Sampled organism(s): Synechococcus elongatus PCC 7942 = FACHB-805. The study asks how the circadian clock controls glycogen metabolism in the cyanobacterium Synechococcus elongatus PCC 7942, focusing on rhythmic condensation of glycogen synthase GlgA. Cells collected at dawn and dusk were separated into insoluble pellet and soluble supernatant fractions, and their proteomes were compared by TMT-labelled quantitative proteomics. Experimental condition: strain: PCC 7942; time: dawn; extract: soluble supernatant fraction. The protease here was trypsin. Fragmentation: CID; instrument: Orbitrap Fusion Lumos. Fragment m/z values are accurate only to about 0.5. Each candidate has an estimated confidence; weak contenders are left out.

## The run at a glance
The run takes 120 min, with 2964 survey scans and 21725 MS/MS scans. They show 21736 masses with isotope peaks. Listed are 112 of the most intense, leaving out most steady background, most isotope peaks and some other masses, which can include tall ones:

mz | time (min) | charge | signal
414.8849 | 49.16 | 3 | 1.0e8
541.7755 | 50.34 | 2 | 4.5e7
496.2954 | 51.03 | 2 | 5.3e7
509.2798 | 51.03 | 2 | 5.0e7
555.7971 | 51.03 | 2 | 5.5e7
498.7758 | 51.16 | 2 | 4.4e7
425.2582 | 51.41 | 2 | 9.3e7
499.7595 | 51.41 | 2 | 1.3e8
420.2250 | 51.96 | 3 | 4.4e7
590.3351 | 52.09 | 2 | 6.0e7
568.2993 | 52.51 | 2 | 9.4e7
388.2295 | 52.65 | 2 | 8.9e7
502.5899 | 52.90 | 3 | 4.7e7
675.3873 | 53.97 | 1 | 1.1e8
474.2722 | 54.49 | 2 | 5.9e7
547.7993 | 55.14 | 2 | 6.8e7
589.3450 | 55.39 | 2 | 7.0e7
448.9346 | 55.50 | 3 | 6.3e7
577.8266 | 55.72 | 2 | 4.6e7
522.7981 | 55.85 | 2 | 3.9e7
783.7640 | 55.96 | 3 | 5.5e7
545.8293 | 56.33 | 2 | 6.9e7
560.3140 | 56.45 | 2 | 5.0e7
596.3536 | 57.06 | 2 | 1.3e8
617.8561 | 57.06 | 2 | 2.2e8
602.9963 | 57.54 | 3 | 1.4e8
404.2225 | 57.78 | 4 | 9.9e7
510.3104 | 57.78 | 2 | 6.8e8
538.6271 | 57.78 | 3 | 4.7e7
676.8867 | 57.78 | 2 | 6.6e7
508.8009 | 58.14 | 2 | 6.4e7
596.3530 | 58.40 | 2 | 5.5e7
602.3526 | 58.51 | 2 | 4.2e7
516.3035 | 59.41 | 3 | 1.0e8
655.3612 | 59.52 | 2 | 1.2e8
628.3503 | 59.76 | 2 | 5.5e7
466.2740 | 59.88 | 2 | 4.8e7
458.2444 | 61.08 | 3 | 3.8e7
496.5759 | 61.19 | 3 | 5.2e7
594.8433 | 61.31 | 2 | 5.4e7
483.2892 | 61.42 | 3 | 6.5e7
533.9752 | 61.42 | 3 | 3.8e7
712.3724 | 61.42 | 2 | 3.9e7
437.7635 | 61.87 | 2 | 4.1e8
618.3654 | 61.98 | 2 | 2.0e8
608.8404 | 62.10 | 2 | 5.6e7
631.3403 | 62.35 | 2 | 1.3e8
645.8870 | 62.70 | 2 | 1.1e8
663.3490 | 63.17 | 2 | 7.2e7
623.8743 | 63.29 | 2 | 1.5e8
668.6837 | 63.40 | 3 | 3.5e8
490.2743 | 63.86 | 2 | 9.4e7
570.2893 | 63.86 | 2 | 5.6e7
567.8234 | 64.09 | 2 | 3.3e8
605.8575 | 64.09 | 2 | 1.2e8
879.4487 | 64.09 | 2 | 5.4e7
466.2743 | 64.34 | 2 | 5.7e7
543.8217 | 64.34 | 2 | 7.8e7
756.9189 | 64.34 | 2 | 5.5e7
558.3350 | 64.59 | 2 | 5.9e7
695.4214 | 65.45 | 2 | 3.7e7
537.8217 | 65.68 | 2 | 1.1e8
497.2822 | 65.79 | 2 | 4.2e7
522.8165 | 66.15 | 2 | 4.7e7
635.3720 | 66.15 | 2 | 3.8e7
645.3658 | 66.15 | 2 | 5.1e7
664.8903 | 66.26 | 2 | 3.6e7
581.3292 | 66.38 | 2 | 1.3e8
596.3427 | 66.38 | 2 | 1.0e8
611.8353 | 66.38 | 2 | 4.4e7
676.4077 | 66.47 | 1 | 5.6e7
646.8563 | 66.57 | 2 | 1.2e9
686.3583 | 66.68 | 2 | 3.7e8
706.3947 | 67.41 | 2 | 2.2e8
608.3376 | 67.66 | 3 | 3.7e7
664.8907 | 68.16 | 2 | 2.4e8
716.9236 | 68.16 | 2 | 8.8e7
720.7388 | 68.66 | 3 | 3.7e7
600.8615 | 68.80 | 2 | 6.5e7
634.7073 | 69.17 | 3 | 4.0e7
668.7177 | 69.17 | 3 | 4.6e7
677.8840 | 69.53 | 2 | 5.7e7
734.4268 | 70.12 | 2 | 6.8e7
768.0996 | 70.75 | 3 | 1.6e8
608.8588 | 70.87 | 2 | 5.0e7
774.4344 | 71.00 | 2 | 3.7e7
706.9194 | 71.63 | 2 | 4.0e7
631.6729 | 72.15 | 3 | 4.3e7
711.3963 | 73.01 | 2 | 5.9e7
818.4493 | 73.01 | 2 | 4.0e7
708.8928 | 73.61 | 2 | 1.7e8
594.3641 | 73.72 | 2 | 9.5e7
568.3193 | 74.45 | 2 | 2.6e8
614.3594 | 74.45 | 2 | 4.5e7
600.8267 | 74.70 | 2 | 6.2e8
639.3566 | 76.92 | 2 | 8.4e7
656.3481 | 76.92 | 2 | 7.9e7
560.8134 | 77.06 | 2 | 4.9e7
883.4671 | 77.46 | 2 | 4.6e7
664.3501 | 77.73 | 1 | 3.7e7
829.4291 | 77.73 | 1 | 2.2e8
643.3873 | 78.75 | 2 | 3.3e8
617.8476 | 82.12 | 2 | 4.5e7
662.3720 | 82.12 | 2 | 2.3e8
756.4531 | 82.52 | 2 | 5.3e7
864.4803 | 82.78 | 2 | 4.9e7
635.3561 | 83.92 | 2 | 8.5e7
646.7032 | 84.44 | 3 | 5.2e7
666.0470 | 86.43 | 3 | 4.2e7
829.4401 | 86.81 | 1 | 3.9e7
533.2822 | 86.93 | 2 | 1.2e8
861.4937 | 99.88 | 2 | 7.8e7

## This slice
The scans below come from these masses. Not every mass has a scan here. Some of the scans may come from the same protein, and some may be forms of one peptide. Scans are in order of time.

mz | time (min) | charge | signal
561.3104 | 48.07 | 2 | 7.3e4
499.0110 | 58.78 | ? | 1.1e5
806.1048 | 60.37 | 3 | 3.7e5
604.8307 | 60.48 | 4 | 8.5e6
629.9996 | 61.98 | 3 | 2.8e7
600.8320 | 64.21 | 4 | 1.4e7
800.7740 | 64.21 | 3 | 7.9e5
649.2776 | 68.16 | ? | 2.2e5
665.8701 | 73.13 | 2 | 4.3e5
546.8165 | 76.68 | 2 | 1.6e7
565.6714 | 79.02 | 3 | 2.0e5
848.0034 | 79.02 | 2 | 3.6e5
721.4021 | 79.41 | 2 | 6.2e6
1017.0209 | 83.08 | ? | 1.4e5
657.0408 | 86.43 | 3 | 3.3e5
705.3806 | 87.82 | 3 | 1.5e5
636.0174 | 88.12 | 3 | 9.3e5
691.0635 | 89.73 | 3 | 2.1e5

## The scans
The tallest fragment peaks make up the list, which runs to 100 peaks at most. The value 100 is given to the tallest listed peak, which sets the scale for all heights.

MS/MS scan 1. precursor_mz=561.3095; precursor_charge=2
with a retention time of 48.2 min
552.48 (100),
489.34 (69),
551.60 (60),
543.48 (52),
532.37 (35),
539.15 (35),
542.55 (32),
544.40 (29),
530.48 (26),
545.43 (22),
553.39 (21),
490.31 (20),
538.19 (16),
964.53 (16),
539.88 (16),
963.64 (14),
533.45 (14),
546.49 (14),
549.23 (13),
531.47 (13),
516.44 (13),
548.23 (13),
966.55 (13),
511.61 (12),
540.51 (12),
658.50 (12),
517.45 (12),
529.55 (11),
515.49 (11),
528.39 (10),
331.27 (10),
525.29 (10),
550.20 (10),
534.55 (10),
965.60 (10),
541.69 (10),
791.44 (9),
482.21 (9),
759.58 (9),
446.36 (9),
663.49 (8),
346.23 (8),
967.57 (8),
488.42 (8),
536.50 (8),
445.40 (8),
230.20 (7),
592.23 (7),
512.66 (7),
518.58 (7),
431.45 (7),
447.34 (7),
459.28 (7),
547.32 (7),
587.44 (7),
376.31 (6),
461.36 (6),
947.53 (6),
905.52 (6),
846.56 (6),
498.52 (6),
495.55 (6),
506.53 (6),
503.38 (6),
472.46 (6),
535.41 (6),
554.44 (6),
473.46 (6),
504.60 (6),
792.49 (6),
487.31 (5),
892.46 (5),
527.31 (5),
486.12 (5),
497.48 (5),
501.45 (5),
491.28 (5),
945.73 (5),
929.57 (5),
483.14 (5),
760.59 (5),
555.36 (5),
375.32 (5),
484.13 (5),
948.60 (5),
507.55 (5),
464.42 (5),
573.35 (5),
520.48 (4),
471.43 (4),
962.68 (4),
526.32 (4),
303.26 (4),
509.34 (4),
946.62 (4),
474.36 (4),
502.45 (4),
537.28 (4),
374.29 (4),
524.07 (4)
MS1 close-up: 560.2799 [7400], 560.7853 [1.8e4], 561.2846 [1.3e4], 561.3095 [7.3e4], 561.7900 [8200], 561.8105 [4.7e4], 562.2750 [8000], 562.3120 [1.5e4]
Marked peaks:
592.23  y6
663.49  y7
791.44  y8
331.27  b1
459.28  b2
530.48  b3
587.44  b4
658.50  b5
759.58  b6
846.56  b7
947.53  b8
346.23  y3-NH3
929.57  b8-H2O
303.26  a1
552.48  precursor-H2O²⁺
760.59  b6 13C
792.49  y8 13C
Likeliest peptide: [+229.1629]-TQAGATSTR, 99%

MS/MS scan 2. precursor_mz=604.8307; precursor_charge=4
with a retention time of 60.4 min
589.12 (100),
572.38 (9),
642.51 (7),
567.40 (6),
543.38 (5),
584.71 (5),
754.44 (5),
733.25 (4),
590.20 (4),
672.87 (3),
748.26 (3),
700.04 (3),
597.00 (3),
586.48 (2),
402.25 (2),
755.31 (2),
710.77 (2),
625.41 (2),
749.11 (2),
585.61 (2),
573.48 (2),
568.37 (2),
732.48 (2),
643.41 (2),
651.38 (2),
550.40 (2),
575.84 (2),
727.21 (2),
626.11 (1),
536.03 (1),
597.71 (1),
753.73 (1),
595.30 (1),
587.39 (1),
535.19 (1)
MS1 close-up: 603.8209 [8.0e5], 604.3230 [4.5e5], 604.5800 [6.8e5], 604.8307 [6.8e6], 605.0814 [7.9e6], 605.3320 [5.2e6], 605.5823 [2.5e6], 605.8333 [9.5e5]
Marked peaks:
402.25  y3
642.51  y9²⁺
543.38  b3
567.40  b8²⁺
Likeliest peptide: [+229.1629]-AIEM[+15.9949]GRDDLANK[+229.1629]PENIR, 99%

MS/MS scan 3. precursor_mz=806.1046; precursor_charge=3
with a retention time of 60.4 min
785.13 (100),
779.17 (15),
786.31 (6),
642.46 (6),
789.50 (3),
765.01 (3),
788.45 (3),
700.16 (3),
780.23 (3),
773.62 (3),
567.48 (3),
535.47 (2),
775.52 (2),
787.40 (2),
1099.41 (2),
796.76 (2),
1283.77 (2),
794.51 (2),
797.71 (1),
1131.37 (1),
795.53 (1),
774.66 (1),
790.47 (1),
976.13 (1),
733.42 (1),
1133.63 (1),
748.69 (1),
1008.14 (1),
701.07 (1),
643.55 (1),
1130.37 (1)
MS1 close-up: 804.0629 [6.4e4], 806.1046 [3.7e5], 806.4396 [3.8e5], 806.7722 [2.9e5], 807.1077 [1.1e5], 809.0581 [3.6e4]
Marked peaks:
1283.77  y9
642.46  y9²⁺
567.48  b8²⁺
Likeliest peptide: [+229.1629]-AIEM[+15.9949]GRDDLANK[+229.1629]PENIR, 90%

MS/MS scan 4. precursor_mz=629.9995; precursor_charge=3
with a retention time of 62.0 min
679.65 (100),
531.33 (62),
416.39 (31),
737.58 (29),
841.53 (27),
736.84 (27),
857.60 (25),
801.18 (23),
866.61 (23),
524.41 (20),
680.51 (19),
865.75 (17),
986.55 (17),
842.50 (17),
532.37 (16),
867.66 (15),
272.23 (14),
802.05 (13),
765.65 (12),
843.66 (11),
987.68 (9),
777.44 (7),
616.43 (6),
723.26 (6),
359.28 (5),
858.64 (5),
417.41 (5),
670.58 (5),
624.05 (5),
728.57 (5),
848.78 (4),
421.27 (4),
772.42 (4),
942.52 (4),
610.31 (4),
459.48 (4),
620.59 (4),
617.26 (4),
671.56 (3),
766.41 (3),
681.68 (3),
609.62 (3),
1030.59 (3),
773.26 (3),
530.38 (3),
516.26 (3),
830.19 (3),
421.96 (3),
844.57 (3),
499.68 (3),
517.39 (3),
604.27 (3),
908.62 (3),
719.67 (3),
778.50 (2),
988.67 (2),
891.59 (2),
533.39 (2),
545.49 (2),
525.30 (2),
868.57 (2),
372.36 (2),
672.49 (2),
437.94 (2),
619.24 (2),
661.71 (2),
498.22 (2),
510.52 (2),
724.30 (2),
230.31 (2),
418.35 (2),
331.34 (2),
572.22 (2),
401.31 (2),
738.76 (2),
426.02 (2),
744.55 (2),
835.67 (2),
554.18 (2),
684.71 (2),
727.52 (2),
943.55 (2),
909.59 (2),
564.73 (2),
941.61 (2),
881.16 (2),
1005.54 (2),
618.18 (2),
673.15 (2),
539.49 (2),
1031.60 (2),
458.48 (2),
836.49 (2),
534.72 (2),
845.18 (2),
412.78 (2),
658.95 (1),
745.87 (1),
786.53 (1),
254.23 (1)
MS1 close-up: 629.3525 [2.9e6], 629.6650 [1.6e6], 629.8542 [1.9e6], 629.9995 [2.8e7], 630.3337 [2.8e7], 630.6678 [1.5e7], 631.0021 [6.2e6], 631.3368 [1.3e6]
Marked peaks:
545.49  y5
616.43  y6
841.53  y8
421.27  y8²⁺
679.65  y12²⁺
765.65  y14²⁺
359.28  b1
531.33  b3
777.44  b5
891.59  b6
524.41  b7²⁺
772.42  b12²⁺
801.18  b13²⁺
857.60  b14²⁺
416.39  y4 or b2
736.84  b11²⁺ or y13²⁺
532.37  b3 13C
778.50  b5 13C
842.50  y8 13C
Likeliest peptide: [+229.1629]-EGDVFNRPQAEAGLR, 99%

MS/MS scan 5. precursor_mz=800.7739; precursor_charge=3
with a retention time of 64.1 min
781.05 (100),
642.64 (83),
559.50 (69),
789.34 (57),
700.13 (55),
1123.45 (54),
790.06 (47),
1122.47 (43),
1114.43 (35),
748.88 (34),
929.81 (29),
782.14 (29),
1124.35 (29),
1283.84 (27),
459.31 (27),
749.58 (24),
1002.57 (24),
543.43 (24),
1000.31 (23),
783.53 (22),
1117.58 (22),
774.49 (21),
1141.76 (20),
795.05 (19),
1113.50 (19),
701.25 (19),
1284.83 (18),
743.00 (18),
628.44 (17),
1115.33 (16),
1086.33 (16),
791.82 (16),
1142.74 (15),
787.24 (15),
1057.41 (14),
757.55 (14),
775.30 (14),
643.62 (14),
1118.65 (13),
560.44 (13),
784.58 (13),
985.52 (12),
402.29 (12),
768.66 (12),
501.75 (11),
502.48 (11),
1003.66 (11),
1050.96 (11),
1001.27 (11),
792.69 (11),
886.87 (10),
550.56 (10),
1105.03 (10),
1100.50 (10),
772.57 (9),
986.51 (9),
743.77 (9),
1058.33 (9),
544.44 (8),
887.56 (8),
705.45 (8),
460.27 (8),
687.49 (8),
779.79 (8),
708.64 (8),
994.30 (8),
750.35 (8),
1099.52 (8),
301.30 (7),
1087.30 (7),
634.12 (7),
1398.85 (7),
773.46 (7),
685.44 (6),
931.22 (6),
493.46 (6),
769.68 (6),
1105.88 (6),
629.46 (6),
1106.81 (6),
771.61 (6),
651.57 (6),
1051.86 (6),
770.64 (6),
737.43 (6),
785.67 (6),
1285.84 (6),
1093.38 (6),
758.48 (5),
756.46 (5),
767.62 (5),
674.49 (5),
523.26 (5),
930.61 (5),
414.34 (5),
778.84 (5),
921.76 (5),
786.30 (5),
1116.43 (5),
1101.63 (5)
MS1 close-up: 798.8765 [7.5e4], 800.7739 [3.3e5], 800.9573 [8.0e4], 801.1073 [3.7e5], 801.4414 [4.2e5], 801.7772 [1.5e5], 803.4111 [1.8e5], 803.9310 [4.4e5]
Against scan 3, the neutral mass is about 15.99 Da lighter. The peaks in common include that scan's y9 and y9²⁺. Moved by the same mass, divided by the ion's charge: scan 3's b8²⁺ to 559.50.
Marked peaks:
402.29  y3
628.44  y5
1283.84  y9
642.64  y9²⁺
1398.85  y10
700.13  y10²⁺
757.55  y11²⁺
929.81  y14²⁺
994.30  y15²⁺
1050.96  y16²⁺
301.30  b1
414.34  b2
543.43  b3
674.49  b4
887.56  b6
1002.57  b7
501.75  b7²⁺
1117.58  b8
559.50  b8²⁺
651.57  b10²⁺
708.64  b11²⁺
1000.31  b14²⁺
1057.41  b15²⁺
743.00  b16³⁺
550.56  y7²⁺ or b8-H2O²⁺
985.52  y6 or b7-NH3
795.05  precursor-H2O³⁺
544.44  b3 13C
629.46  y5 13C
1003.66  b7 13C
1118.65  b8 13C
1284.83  y9 13C
Likeliest peptide: [+229.1629]-AIEMGRDDLANK[+229.1629]PENIR, 99%

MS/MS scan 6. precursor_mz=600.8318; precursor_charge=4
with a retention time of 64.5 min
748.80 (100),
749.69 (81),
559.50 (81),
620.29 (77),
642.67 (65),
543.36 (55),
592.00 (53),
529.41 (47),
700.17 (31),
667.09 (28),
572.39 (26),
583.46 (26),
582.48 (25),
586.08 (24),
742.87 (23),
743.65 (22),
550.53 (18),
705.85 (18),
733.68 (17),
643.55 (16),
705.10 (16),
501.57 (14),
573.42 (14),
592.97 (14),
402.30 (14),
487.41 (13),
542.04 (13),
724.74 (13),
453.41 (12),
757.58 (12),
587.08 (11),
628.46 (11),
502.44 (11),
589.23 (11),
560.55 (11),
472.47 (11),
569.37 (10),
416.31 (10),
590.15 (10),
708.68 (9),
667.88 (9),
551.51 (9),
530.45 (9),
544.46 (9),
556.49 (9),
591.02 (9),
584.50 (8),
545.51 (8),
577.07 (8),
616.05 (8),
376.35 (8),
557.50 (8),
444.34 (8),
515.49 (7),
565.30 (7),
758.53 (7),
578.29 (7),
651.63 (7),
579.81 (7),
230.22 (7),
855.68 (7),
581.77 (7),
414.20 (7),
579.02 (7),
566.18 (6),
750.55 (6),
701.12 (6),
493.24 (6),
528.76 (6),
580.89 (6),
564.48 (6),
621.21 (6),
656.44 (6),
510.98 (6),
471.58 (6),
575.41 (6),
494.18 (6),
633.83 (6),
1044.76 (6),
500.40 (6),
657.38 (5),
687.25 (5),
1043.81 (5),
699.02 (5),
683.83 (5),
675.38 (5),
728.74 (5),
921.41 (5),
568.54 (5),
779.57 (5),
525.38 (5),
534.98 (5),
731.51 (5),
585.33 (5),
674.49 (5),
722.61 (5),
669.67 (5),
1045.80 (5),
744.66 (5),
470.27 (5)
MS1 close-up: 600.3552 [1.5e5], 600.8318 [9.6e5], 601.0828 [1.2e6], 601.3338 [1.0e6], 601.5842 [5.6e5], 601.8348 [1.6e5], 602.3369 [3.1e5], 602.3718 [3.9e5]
Same neutral mass as scan 5, at another charge and at about the same time. Recurring here: that scan's b4, b8²⁺, b11²⁺, y3, y5, y9²⁺, y10²⁺ and y11²⁺.
Marked peaks:
402.30  y3
628.46  y5
586.08  y8²⁺
642.67  y9²⁺
700.17  y10²⁺
757.58  y11²⁺
620.29  y14³⁺
414.20  b2
543.36  b3
674.49  b4
731.51  b5
559.50  b8²⁺
616.05  b9²⁺
708.68  b11²⁺
592.00  b12³⁺
550.53  y7²⁺ or b8-H2O²⁺
544.46  b3 13C
Likeliest peptide: [+229.1629]-AIEMGRDDLANK[+229.1629]PENIR, 99%

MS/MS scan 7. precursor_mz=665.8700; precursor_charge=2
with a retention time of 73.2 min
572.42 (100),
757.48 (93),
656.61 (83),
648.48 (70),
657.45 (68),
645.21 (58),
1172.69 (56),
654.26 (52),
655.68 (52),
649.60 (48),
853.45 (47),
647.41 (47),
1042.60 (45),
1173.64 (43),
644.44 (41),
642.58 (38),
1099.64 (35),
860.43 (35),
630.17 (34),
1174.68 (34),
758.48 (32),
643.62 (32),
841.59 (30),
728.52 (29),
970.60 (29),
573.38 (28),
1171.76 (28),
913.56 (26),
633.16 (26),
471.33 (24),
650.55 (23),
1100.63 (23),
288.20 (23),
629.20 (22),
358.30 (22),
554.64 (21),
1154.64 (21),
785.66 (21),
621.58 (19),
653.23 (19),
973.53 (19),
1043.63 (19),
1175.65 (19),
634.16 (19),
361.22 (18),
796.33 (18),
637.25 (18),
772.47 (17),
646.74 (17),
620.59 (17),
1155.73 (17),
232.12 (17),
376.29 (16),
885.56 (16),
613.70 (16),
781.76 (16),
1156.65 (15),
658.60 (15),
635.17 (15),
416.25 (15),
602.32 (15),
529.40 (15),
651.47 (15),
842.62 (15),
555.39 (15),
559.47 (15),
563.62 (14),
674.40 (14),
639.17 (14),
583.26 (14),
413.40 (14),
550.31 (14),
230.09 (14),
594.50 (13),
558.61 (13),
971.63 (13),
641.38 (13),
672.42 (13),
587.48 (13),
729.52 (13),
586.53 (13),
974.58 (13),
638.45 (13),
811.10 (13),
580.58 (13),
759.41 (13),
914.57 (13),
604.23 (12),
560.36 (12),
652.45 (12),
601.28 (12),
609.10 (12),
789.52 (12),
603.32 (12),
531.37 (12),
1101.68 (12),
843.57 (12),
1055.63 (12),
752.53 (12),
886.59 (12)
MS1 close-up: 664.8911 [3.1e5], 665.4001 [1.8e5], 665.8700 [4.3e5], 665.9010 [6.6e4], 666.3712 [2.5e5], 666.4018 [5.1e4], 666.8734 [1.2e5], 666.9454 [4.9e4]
Marked peaks:
232.12  y2
361.22  y3
603.32  y5
674.40  y6
860.43  y7
973.53  y8
358.30  b1
471.33  b2
728.52  b4
841.59  b5
970.60  b6
1099.64  b7
656.61  precursor-H2O²⁺
729.52  b4 13C
842.62  b5 13C
971.63  b6 13C
974.58  y8 13C
1100.63  b7 13C
Likeliest peptide: [+229.1629]-QLWAIEEGR, 99%

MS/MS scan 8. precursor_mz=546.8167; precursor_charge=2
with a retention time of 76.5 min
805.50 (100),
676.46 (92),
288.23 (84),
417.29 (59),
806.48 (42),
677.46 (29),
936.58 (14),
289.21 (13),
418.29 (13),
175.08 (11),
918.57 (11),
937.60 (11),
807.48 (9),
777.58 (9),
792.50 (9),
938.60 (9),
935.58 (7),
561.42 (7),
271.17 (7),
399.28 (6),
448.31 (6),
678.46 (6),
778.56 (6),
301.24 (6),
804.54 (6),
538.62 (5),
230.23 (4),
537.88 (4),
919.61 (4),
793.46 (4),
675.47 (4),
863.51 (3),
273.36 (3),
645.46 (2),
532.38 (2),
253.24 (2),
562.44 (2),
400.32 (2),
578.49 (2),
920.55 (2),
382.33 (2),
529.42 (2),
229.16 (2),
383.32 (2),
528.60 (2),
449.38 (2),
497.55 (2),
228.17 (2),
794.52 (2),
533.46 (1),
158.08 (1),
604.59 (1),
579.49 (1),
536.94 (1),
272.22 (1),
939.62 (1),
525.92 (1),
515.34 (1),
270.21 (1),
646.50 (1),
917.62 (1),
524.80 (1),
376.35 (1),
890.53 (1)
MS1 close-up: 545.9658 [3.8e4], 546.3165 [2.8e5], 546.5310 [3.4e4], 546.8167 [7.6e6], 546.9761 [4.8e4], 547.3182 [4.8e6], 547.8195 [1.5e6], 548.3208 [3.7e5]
Marked peaks:
175.08  y1
288.23  y2
417.29  y3
532.38  y4
645.46  y5
792.50  y6
301.24  b1
448.31  b2
561.42  b3
676.46  b4
805.50  b5
918.57  b6
271.17  y2-NH3
399.28  y3-H2O
273.36  a1
777.58  a5
537.88  precursor-H2O²⁺
418.29  y3 13C
449.38  b2 13C
562.44  b3 13C
646.50  y5 13C
677.46  b4 13C
793.46  y6 13C
806.48  b5 13C
919.61  b6 13C
Likeliest peptide: [+229.1629]-AFLDELR, 99%

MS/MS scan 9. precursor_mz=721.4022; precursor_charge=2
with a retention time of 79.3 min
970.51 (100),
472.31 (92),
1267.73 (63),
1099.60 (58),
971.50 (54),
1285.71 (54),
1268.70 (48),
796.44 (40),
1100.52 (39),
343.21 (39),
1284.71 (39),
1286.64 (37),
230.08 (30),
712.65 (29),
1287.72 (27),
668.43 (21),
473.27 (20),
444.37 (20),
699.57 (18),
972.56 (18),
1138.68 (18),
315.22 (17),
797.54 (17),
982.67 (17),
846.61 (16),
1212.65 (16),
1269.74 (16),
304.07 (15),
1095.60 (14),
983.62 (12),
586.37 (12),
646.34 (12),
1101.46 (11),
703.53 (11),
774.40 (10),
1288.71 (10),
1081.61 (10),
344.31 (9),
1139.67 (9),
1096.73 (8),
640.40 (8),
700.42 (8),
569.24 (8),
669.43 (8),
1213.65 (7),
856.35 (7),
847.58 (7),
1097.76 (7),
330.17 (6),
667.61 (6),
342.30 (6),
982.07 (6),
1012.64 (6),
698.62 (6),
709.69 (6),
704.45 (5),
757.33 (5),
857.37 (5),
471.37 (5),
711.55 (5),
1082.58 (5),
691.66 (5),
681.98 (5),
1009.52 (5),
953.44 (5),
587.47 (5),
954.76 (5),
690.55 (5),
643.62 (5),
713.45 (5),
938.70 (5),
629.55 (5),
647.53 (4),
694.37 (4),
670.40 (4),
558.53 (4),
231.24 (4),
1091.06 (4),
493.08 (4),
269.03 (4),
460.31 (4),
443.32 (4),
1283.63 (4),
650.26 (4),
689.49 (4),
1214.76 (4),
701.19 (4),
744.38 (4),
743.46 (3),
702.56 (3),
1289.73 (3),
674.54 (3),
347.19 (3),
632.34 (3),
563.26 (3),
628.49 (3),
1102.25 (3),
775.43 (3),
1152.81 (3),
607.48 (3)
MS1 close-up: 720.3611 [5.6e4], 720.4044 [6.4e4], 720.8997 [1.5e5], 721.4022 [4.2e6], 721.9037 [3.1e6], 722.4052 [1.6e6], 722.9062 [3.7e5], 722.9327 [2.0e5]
Marked peaks:
347.19  y3
460.31  y4
646.34  y5
774.40  y6
970.51  y8
1099.60  y9
343.21  b1
472.31  b2
569.24  b3
668.43  b4
796.44  b5
982.67  b6
1095.60  b7
1152.81  b8
1267.73  b9
330.17  y3-NH3
443.32  y4-NH3
757.33  y6-NH3
1081.61  y9-H2O
315.22  a1
444.37  a2
640.40  a4
712.65  precursor-H2O²⁺
473.27  b2 13C
647.53  y5 13C
669.43  b4 13C
775.43  y6 13C
797.54  b5 13C
971.50  y8 13C
983.62  b6 13C
1096.73  b7 13C
1100.52  y9 13C
1268.70  b9 13C
Likeliest peptide: [+229.1629]-IEPVQWLGDR, 99%

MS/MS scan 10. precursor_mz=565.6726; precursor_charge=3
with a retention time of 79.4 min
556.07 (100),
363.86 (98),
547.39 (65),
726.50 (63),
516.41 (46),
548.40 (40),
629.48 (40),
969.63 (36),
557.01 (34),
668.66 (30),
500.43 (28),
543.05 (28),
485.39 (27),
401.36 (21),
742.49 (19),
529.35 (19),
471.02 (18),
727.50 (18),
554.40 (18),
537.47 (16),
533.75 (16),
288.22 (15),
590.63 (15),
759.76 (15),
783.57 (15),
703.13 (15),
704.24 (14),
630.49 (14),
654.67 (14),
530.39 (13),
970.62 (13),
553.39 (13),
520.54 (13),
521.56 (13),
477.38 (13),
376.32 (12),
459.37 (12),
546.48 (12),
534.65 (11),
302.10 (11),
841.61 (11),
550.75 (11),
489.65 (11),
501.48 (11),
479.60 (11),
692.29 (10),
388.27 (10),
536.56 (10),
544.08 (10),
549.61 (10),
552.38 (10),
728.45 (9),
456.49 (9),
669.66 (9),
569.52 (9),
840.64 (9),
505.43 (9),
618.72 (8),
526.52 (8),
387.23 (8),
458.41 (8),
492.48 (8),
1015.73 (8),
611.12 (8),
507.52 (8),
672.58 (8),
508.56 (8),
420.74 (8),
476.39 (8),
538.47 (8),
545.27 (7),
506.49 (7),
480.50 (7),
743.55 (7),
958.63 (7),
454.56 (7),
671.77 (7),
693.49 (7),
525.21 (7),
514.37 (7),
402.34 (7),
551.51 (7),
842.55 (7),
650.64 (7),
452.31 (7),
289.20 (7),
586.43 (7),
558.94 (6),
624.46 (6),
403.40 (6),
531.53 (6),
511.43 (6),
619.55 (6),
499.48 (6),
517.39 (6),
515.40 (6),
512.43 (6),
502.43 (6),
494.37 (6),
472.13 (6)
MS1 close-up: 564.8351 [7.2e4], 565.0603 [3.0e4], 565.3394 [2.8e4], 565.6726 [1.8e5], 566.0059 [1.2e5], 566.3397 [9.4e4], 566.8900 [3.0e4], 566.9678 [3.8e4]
Marked peaks:
388.27  y3
459.37  y4
516.41  y5
629.48  y6
726.50  y7
363.86  y7²⁺
514.37  y10²⁺
456.49  b2
569.52  b3
668.66  b4
783.57  b5
840.64  b6
969.63  b7
485.39  b7²⁺
590.63  b9²⁺
654.67  b11²⁺
650.64  b4-H2O
476.39  b7-H2O²⁺
517.39  y5 13C
630.49  y6 13C
669.66  b4 13C
727.50  y7 13C
970.62  b7 13C
Likeliest peptide: [+229.1629]-IILVN[+0.9840]GEPLGAVNR, 90%

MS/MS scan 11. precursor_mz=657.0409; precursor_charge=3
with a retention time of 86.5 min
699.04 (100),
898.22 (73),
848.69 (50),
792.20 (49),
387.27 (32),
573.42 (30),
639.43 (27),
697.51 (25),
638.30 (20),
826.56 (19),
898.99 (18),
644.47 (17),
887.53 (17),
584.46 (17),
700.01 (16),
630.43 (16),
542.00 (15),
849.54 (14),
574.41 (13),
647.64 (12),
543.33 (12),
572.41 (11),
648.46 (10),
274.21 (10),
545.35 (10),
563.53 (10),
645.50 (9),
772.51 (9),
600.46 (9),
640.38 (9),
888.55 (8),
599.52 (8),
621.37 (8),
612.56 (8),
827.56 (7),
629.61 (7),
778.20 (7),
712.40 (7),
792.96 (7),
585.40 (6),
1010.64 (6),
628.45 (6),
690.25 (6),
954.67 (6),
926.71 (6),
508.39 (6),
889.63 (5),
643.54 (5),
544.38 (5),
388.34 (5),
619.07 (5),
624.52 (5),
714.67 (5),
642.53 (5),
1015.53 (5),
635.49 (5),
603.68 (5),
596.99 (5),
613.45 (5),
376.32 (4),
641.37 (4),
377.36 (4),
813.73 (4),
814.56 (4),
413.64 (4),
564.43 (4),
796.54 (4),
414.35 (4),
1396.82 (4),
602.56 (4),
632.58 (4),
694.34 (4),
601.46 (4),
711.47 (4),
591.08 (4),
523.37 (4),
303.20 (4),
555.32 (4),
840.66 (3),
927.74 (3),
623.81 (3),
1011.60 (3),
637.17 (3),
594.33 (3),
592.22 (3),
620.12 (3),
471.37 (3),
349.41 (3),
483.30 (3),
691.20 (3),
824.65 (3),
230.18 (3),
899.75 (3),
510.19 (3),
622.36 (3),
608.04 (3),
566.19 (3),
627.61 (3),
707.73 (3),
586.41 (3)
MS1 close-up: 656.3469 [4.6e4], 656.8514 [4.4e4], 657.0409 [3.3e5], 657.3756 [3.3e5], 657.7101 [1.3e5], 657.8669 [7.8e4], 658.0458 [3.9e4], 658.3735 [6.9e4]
Marked peaks:
274.21  y2
387.27  y3
573.42  y4
644.47  y5
772.51  y6
887.53  y7
1015.53  y8
508.39  y8²⁺
572.41  y9²⁺
471.37  b2
584.46  b3
697.51  b4
826.56  b5
954.67  b6
542.00  b7²⁺
599.52  b8²⁺
1396.82  b10
699.04  b10²⁺
792.20  b11²⁺
848.69  b12²⁺
898.22  b13²⁺
563.53  y9-H2O²⁺
388.34  y3 13C
574.41  y4 13C
585.40  b3 13C
645.50  y5 13C
827.56  b5 13C
888.55  y7 13C
Likeliest peptide: [+229.1629]-LQILEQQDQAWLVR, 99%

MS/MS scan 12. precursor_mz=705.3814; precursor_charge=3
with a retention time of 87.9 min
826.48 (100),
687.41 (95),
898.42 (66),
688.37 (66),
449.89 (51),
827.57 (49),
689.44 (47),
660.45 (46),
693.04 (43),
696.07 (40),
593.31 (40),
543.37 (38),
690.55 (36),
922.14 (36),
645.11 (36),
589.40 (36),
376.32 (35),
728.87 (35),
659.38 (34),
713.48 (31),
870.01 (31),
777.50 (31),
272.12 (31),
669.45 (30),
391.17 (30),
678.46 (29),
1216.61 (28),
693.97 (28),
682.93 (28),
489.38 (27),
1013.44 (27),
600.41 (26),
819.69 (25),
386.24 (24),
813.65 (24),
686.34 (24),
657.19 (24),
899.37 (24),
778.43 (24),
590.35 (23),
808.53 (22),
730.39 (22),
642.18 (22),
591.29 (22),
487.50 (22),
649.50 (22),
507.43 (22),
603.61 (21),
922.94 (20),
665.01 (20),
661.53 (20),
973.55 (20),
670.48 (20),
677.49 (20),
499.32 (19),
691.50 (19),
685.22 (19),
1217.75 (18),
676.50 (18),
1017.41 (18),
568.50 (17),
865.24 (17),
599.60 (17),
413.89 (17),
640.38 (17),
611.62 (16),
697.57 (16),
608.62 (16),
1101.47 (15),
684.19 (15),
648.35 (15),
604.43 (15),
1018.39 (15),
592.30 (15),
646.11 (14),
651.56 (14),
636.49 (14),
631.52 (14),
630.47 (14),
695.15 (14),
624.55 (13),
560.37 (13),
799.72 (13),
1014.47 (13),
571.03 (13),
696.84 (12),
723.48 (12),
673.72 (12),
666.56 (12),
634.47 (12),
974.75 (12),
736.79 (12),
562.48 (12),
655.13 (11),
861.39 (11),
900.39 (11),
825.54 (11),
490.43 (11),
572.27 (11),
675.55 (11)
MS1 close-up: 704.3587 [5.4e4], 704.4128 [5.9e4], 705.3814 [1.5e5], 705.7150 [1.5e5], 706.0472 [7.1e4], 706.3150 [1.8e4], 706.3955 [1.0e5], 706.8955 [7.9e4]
Marked peaks:
272.12  y2
386.24  y3
499.32  y4
659.38  y5
730.39  y6
898.42  y8
449.89  y8²⁺
1013.44  y9
507.43  y9²⁺
645.11  y11²⁺
600.41  b3
713.48  b4
826.48  b5
973.55  b6
1216.61  b8
693.04  b10²⁺
728.87  b11²⁺
922.14  b14²⁺
808.53  b5-H2O or b12²⁺
827.57  b5 13C
899.37  y8 13C
974.75  b6 13C
1014.47  y9 13C
1217.75  b8 13C
Likeliest peptide: [+229.1629]-ELQLIFQDPAAC[+57.0215]LNPR, 99%

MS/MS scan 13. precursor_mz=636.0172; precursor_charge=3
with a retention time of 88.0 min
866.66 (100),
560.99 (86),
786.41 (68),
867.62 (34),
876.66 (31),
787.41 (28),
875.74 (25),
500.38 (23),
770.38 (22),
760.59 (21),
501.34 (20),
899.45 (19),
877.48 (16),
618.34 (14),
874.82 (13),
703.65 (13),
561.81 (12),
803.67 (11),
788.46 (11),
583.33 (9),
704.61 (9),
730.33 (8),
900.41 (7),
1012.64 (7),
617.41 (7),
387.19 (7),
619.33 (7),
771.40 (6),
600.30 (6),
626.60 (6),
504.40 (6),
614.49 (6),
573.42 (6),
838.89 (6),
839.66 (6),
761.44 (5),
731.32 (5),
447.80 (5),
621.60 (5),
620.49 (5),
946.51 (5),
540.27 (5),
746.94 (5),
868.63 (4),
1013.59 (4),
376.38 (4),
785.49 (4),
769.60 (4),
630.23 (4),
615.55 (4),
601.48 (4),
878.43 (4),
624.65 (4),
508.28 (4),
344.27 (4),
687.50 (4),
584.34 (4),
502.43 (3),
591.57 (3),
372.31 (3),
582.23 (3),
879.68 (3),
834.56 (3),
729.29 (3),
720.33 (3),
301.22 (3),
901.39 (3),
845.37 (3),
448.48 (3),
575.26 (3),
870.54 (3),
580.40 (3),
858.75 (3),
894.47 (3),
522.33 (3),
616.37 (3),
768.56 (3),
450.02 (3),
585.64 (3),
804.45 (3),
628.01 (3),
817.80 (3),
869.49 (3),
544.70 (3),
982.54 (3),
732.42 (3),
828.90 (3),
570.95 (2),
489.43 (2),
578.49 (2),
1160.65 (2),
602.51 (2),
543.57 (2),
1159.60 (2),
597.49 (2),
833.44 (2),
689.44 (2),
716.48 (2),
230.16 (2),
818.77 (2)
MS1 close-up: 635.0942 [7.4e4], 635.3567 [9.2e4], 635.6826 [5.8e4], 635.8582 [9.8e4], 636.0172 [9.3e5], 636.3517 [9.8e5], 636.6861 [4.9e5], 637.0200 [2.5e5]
Marked peaks:
387.19  y3
600.30  y5
894.47  y7
560.99  y9²⁺
618.34  y10²⁺
703.65  y12²⁺
803.67  y14²⁺
301.22  b1
372.31  b2
614.49  b4
786.41  b6
899.45  b7
1012.64  b8
1159.60  b9
760.59  b12²⁺
866.66  b14²⁺
583.33  y5-NH3
344.27  a2
584.34  y5-NH3 13C
787.41  b6 13C
900.41  b7 13C
1013.59  b8 13C
Likeliest peptide: [+229.1629]-AAELGDLIFFGRPDR, 99%

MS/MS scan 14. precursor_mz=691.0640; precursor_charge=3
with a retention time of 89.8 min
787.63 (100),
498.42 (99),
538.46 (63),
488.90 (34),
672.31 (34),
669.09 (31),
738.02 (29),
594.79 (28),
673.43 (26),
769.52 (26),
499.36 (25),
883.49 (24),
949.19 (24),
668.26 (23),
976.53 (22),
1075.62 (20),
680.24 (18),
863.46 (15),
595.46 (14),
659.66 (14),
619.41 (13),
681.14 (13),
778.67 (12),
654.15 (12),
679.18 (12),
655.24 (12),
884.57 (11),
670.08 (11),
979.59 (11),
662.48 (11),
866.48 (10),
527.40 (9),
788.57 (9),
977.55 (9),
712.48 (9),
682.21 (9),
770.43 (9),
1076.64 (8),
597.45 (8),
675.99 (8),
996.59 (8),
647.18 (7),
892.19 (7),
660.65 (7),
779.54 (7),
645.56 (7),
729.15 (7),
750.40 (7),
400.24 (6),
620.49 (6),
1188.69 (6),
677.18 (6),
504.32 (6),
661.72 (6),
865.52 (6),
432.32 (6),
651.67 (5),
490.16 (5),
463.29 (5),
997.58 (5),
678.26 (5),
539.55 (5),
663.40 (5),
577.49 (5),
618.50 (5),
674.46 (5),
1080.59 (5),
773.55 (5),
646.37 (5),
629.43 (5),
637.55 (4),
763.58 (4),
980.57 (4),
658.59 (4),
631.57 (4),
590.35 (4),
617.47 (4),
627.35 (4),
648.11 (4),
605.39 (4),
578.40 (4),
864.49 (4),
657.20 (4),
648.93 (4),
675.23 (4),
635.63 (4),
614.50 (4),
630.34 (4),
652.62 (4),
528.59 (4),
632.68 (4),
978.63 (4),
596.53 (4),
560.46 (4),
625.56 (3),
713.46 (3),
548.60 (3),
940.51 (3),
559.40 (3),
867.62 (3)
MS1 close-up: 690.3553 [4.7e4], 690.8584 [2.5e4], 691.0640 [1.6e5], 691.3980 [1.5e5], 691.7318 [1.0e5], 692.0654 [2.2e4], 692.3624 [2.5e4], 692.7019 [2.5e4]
Marked peaks:
498.42  y4
597.45  y5
712.48  y6
769.52  y7
883.49  y8
996.59  y9
750.40  b5
863.46  b6
976.53  b7
488.90  b7²⁺
1075.62  b8
538.46  b8²⁺
1188.69  b9
594.79  b9²⁺
680.24  b11²⁺
738.02  b12²⁺
787.63  b13²⁺
949.19  b16²⁺
866.48  y8-NH3
979.59  y9-NH3
778.67  b13-H2O²⁺
499.36  y4 13C
713.46  y6 13C
770.43  y7 13C
864.49  b6 13C
867.62  y8-NH3 13C
884.57  y8 13C
977.55  b7 13C
980.57  y9-NH3 13C
997.58  y9 13C
1076.64  b8 13C
Likeliest peptide: [+229.1629]-GYQGDLLVLNGDVPLLR, 99%

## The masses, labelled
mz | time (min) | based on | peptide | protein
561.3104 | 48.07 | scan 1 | [+229.1629]-TQAGATSTR | Outer envelope membrane protein (Q31PR1)
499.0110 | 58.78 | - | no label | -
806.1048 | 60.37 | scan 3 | [+229.1629]-AIEM[+15.9949]GRDDLANK[+229.1629]PENIR | tsf
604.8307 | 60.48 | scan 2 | [+229.1629]-AIEM[+15.9949]GRDDLANK[+229.1629]PENIR | tsf
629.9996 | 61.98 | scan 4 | [+229.1629]-EGDVFNRPQAEAGLR | Outer envelope membrane protein (Q31PR1)
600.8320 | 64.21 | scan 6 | [+229.1629]-AIEMGRDDLANK[+229.1629]PENIR | tsf
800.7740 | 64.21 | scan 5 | [+229.1629]-AIEMGRDDLANK[+229.1629]PENIR | tsf
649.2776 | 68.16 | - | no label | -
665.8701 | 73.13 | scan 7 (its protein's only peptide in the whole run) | [+229.1629]-QLWAIEEGR | Transcriptional regulator, XRE family (Q31PI0) (rests on one peptide)
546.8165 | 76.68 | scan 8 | [+229.1629]-AFLDELR | gshB
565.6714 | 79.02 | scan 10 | [+229.1629]-IILVN[+0.9840]GEPLGAVNR | gshB
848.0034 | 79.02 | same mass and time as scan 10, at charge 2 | [+229.1629]-IILVN[+0.9840]GEPLGAVNR | gshB
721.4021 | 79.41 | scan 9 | [+229.1629]-IEPVQWLGDR | gshB
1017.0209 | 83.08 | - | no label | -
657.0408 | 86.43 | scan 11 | [+229.1629]-LQILEQQDQAWLVR | NlpC/P60 domain-containing protein (Q31Q12)
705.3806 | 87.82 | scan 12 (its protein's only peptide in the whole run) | [+229.1629]-ELQLIFQDPAAC[+57.0215]LNPR | ATPase (Q31NN4) (rests on one peptide)
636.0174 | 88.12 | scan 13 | [+229.1629]-AAELGDLIFFGRPDR | NlpC/P60 domain-containing protein (Q31Q12)
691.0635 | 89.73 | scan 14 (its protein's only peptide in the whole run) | [+229.1629]-GYQGDLLVLNGDVPLLR | glmU (rests on one peptide)

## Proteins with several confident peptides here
- Scans 1 and 4: 2 peptides of Outer envelope membrane protein (Synpcc7942_0928, Q31PR1). These scans cover residues 146-154 and 310-324 of its 721 residues.
- Scans 8, 9 and 10: 3 peptides of Glutathione synthetase (gshB, O32463). These scans cover residues 58-67, 157-163 and 219-232 of its 323 residues.
- Scans 11 and 13: 2 peptides of NlpC/P60 domain-containing protein (Synpcc7942_0825, Q31Q12). These scans cover residues 34-47 and 149-163 of its 232 residues.